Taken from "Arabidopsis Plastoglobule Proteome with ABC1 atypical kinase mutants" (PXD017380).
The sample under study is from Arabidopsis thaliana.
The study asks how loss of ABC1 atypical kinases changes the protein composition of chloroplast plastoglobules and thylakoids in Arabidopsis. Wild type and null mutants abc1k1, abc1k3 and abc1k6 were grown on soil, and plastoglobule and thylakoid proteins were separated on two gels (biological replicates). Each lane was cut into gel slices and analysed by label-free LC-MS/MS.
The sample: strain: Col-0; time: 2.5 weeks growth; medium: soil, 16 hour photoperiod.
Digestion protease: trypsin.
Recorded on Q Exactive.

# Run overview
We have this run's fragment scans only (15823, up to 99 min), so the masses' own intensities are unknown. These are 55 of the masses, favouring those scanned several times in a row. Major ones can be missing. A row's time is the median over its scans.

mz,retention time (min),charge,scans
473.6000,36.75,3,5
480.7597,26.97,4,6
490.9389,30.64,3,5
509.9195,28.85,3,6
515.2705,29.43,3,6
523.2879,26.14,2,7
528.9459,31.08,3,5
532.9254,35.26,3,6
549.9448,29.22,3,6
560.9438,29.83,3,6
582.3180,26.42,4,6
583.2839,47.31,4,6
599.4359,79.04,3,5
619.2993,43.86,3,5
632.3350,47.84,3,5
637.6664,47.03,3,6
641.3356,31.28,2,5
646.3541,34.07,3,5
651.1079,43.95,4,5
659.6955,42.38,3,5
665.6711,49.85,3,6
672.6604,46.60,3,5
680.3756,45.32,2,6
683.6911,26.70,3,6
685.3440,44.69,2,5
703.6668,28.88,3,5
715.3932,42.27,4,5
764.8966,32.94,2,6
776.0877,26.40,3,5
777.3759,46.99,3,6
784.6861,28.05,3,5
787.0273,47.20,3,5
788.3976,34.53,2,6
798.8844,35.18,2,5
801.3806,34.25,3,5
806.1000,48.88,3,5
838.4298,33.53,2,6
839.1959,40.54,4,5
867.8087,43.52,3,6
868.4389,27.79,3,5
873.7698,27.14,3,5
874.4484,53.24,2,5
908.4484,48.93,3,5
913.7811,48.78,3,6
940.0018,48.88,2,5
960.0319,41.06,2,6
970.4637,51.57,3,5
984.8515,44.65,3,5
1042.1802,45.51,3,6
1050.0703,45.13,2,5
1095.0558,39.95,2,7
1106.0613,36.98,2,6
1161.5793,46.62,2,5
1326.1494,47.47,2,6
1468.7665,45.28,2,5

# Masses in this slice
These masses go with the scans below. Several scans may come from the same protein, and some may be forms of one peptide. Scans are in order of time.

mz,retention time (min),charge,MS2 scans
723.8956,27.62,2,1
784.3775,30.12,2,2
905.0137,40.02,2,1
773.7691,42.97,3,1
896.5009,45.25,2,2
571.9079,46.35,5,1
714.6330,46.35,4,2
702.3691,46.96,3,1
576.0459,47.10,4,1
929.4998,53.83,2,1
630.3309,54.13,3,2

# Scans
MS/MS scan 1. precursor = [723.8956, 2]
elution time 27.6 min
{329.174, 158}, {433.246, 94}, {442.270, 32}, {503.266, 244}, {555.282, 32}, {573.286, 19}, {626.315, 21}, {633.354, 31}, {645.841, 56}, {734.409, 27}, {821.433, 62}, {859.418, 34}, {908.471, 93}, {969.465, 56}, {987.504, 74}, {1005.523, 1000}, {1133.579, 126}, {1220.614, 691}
Best match: LISGAPSSTSIATNK
How sure: 99%
From: Uncharacterized protein (AXX17_At3g04370, A0A178V5M3)
Marked peaks: y10 (1005.523), y13 (1220.614), y10²⁺ (503.266), y12 (1133.579), y4 (433.246), y9 (908.471), y10-H2O (987.504), y8 (821.433), b5 (442.270), y6 (633.354), y7 (734.409), internal-PSSTSI (573.286)

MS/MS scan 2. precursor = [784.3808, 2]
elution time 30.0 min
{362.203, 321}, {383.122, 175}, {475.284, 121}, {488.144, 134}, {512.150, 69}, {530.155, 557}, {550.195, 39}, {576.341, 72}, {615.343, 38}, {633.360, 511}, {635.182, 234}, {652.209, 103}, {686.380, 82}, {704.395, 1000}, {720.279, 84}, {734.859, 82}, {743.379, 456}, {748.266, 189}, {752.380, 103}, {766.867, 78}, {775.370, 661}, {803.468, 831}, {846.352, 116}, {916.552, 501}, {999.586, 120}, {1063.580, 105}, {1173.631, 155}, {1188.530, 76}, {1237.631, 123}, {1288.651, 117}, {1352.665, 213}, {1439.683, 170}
Best match: QSDC[Propionamide]M[Oxidation]IVAGTLTNK
How sure: 90%
From: NADH dehydrogenase [ubiquinone] iron-sulfur protein 7, mitochondrial (At5g11770, Q42577)
Marked peaks: y7 (704.395), y8 (803.468), parent-H2O²⁺ (775.370), y6 (633.360), y9 (916.552), y3 (362.203), b5-NH3 (635.182), y12 (1352.665), b6-NH3 (748.266), y13 (1439.683), y11-CH4SO (1173.631), b4-NH3 (488.144), y11 (1237.631), y4 (475.284), y10-CH4SO (999.586), b7-H2O (846.352), y10 (1063.580), parent-CH4SO²⁺ (752.380), b5 (652.209), y7-H2O (686.380), b11-H2O (1188.530), y5 (576.341), y6-H2O (615.343)

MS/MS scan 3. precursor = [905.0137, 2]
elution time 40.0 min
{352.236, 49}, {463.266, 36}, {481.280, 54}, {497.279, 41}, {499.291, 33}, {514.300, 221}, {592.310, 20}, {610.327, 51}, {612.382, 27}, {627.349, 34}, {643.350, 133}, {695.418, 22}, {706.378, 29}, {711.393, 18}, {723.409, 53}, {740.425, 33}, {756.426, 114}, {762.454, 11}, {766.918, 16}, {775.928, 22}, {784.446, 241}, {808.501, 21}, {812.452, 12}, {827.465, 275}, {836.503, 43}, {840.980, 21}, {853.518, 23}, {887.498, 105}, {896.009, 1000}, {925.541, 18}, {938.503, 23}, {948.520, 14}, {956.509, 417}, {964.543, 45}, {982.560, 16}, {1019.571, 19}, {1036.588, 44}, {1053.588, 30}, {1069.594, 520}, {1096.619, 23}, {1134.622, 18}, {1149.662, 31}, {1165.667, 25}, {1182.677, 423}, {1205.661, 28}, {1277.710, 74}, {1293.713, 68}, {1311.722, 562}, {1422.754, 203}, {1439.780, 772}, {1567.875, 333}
Best match: QLKQELLEAIEPLER
How sure: 99%
From: hypothetical protein (AT9943_LOCUS12074, A0A7G2ES44)
Marked peaks: parent-H2O²⁺ (896.009), y12 (1439.780), y11 (1311.722), y9 (1069.594), y10 (1182.677), y8 (956.509), y13 (1567.875), y7 (827.465), y13²⁺ (784.446), y4 (514.300), y12-NH3 (1422.754), y5 (643.350), y6 (756.426), b11-H2O (1277.710), y11-H2O (1293.713), b4-NH3 (481.280), b6-NH3 (723.409), b5-NH3 (610.327), b3-H2O (352.236), b8-H2O (964.543), y4-NH3 (497.279), b5 (627.349), internal-LKQE (499.291), b10-NH3 (1149.662), y8-H2O (938.503), b7 (853.518), y13-NH3²⁺ (775.928), y14²⁺ (840.980), y12-H2O²⁺ (711.393), b8 (982.560)

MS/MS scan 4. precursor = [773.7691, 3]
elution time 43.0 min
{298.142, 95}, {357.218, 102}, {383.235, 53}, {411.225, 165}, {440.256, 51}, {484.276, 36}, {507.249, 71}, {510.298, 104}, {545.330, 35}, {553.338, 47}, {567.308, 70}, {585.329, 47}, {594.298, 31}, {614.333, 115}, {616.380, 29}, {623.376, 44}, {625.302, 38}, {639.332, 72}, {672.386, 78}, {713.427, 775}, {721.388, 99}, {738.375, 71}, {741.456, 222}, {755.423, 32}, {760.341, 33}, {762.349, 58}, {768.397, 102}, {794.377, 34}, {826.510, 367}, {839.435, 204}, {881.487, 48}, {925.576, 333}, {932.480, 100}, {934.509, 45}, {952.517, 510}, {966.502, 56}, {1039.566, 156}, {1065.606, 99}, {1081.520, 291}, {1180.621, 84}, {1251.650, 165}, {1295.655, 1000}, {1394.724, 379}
Best match: TLTSVHEAILDDVVLPAEIVGK
How sure: 90%
From: Small ribosomal subunit protein eS7z (RPS7A, Q9C514)
Marked peaks: b12 (1295.655), y7 (713.427), b9 (952.517), b13 (1394.724), y8 (826.510), y9 (925.576), b8 (839.435), internal-LPAE (411.225), internal-PAEIV (510.298), b7 (768.397), y7²⁺ (357.218), b10 (1065.606), internal-PAE (298.142), b11 (1180.621), b12-H2O²⁺ (639.332), b9-H2O (934.509), b5-H2O (484.276), y5 (545.330), y6 (616.380)

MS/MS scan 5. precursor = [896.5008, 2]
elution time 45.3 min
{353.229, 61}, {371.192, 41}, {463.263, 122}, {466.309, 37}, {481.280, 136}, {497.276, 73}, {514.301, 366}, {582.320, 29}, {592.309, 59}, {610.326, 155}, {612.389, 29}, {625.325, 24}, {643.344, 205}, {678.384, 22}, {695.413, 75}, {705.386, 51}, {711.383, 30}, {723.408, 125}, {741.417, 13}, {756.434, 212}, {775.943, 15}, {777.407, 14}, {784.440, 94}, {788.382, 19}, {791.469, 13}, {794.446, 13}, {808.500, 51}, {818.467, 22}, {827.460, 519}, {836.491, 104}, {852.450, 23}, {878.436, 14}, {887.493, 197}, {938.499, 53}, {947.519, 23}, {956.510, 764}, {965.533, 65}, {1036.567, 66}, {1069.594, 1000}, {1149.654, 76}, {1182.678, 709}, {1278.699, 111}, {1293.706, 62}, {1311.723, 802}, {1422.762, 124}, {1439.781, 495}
Against scan 3, this peptide measures about 17.03 Da lighter. Recurring here: scan 3's y6, y7, y8, y9, y10, y11, y12 and y13²⁺. Moved by the same mass: scan 3's b5 to 610.326, b7 to 836.491, b8 to 965.533.
Best match: [Gln->pyro-Glu]-QLKQELLEAIEPLER
How sure: 99%
From: hypothetical protein (AT9943_LOCUS12074, A0A7G2ES44)
Marked peaks: y9 (1069.594), y11 (1311.723), y8 (956.510), y10 (1182.678), y7 (827.460), y12 (1439.781), y4 (514.301), y6 (756.434), y5 (643.344), parent-H2O²⁺ (887.493), b5 (610.326), b4 (481.280), b6 (723.408), y12-NH3 (1422.762), b11 (1278.699), b7 (836.491), y13²⁺ (784.440), b10 (1149.654), a6 (695.413), y4-NH3 (497.276), b9 (1036.567), b8 (965.533), y11-H2O (1293.706), b5-H2O (592.309), y8-H2O (938.499), a7 (808.500), internal-QEL (371.192), y12-H2O²⁺ (711.383), b8-H2O (947.519)

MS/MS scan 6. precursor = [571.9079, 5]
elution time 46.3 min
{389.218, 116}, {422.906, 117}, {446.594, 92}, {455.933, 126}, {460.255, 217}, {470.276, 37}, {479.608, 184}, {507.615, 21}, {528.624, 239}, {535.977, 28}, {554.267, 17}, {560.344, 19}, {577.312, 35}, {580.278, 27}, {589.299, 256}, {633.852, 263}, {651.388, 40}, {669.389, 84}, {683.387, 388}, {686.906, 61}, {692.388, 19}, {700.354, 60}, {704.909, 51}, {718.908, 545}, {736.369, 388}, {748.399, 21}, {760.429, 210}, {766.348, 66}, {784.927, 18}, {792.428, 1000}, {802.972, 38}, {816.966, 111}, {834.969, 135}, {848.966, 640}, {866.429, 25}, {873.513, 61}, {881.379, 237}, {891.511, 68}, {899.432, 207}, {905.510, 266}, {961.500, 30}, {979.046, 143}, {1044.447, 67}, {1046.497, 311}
Best match: LAEIKHSRLAM[Oxidation]VAM[Oxidation]LIFYFEAGQGK
How sure: 99%
From: Chlorophyll a-b binding protein, chloroplastic (AN1_LOCUS1714, A0A654EA44)
Marked peaks: b14²⁺ (792.428), b15²⁺ (848.966), b13²⁺ (718.908), b12²⁺ (683.387), y7 (736.369), y9 (1046.497), b16²⁺ (905.510), b11²⁺ (633.852), y6 (589.299), b14³⁺ (528.624), y5 (460.255), y8 (899.432), b13³⁺ (479.608), b17²⁺ (979.046), b12³⁺ (455.933), b11³⁺ (422.906), y4 (389.218), b10²⁺ (560.344)

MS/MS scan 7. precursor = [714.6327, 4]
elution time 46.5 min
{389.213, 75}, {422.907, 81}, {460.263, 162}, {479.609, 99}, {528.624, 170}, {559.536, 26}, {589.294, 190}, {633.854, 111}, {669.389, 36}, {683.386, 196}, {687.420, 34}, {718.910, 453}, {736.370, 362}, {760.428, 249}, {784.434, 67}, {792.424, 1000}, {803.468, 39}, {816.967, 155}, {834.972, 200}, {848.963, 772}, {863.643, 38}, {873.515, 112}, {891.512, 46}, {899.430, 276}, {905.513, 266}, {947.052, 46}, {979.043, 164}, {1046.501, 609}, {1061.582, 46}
The same neutral mass as scan 6, in a different charge state and at about the same time. The peaks in common include that scan's b15²⁺, b16²⁺, b17²⁺, y4, y6, y7, y8 and y9.
Best match: LAEIKHSRLAM[Oxidation]VAM[Oxidation]LIFYFEAGQGK
How sure: 90%
From: Chlorophyll a-b binding protein, chloroplastic (AN1_LOCUS1714, A0A654EA44)
Marked peaks: b14²⁺ (792.424), b15²⁺ (848.963), y9 (1046.501), b13²⁺ (718.910), y7 (736.370), y8 (899.430), b16²⁺ (905.513), b12²⁺ (683.386), y6 (589.294), b14³⁺ (528.624), b17²⁺ (979.043), b11²⁺ (633.854), b13³⁺ (479.609), b11³⁺ (422.907), y4 (389.213)

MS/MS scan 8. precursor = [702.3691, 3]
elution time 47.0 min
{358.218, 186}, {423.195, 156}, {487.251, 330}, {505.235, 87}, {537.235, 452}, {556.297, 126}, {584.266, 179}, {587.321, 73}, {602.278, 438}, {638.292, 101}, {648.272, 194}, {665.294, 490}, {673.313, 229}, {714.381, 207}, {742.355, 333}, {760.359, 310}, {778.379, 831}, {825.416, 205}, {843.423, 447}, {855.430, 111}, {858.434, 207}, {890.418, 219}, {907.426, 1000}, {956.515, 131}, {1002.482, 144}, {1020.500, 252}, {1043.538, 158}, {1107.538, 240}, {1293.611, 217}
Best match: LLVPFLEDASIELQNM[Oxidation]EK
How sure: 99%
From: Uncharacterized protein (AXX17_At3g04370, A0A178V5M3)
Marked peaks: y7 (907.426), y6 (778.379), y5 (665.294), y4 (537.235), y7-CH4SO (843.423), y6-H2O (760.359), y8 (1020.500), y9 (1107.538), y15²⁺ (890.418), y11 (1293.611), y15-CH4SO²⁺ (858.434), y6-CH4SO (714.381), y5-NH3 (648.272), y9-CH4SO (1043.538), y3 (423.195), y8-H2O (1002.482), y11-H2O²⁺ (638.292)

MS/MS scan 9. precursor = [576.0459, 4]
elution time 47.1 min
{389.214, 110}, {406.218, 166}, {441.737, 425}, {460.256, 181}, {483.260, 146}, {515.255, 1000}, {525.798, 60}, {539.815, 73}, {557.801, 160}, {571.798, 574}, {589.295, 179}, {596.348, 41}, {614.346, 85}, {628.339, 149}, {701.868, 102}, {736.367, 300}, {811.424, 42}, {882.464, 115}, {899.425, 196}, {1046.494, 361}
Compared with scan 7, this peptide measures about 554.35 Da lighter. Shared peaks include scan 7's y4, y6, y7, y8 and y9. Shifted by that mass, divided by the ion's charge: scan 7's b12²⁺ to 406.218 (b7²⁺ here), b13²⁺ to 441.737 (b8²⁺ here), b14²⁺ to 515.255 (b9²⁺ here), b15²⁺ to 571.798 (b10²⁺ here), b16²⁺ to 628.339 (b11²⁺ here).
Best match: HSRLAM[Oxidation]VAM[Oxidation]LIFYFEAGQGK
How sure: 99%
From: Chlorophyll a-b binding protein, chloroplastic (AN1_LOCUS1714, A0A654EA44)
Marked peaks: b9²⁺ (515.255), b10²⁺ (571.798), b8²⁺ (441.737), y9 (1046.494), y7 (736.367), y8 (899.425), y5 (460.256), y6 (589.295), b7²⁺ (406.218), b11²⁺ (628.339), b8 (882.464), y4 (389.214), b12²⁺ (701.868), b7 (811.424)

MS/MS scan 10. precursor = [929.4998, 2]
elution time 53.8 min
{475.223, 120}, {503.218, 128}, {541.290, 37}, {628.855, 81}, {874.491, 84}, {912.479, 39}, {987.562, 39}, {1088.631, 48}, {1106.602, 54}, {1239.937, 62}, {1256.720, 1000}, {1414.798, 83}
Best match: [Gln->pyro-Glu]-QLDYVPATISALEEVVK
How sure: 90%
From: (S)-2-hydroxy-acid oxidase (C24_LOCUS12641, A0A5S9XDH6) (or a close relative)
Marked peaks: y12 (1256.720), b4 (503.218), a4 (475.223), y8 (874.491), y12²⁺ (628.855), y10 (1088.631), y9 (987.562)

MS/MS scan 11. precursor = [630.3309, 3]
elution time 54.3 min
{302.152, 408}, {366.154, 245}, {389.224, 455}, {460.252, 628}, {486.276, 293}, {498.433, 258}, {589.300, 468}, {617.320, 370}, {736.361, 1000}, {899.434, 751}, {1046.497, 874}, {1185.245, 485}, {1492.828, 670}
Against scan 9, the neutral mass is about 412.18 Da lighter. Recurring here: scan 9's y5, y6, y7, y8 and y9.
Best match: LAMVAMLIFYFEAGQGK
How sure: 90%
From: Chlorophyll a-b binding protein, chloroplastic (AN1_LOCUS1714, A0A654EA44)
Marked peaks: y7 (736.361), y9 (1046.497), y8 (899.434), y5 (460.252), y6 (589.300), internal-AMV (302.152), b6 (617.320), b5 (486.276)

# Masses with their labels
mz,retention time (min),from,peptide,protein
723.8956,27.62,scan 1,LISGAPSSTSIATNK,Uncharacterized protein (A0A178V5M3)
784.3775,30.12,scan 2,QSDC[Propionamide]M[Oxidation]IVAGTLTNK,At5g11770
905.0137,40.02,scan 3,QLKQELLEAIEPLER,hypothetical protein (A0A7G2ES44)
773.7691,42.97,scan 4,TLTSVHEAILDDVVLPAEIVGK,RPS7A
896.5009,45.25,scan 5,[Gln->pyro-Glu]-QLKQELLEAIEPLER,hypothetical protein (A0A7G2ES44)
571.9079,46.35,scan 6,LAEIKHSRLAM[Oxidation]VAM[Oxidation]LIFYFEAGQGK,"Chlorophyll a-b binding protein, chloroplastic (A0A654EA44)"
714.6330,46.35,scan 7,LAEIKHSRLAM[Oxidation]VAM[Oxidation]LIFYFEAGQGK,"Chlorophyll a-b binding protein, chloroplastic (A0A654EA44)"
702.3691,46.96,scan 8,LLVPFLEDASIELQNM[Oxidation]EK,Uncharacterized protein (A0A178V5M3)
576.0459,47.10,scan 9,HSRLAM[Oxidation]VAM[Oxidation]LIFYFEAGQGK,"Chlorophyll a-b binding protein, chloroplastic (A0A654EA44)"
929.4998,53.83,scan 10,[Gln->pyro-Glu]-QLDYVPATISALEEVVK,(S)-2-hydroxy-acid oxidase (A0A5S9XDH6) (or a close relative)
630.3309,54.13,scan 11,LAMVAMLIFYFEAGQGK,"Chlorophyll a-b binding protein, chloroplastic (A0A654EA44)"

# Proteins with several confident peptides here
- Scans 1 and 8: 2 peptides of Uncharacterized protein (AXX17_At3g04370, A0A178V5M3). These scans cover residues 55-69 and 144-161 of its 232 residues.
- Scans 6, 7, 9 and 11: 3 peptides of Chlorophyll a-b binding protein, chloroplastic (AN1_LOCUS1714, A0A654EA44). These scans cover residues 226-250 of its 258 residues.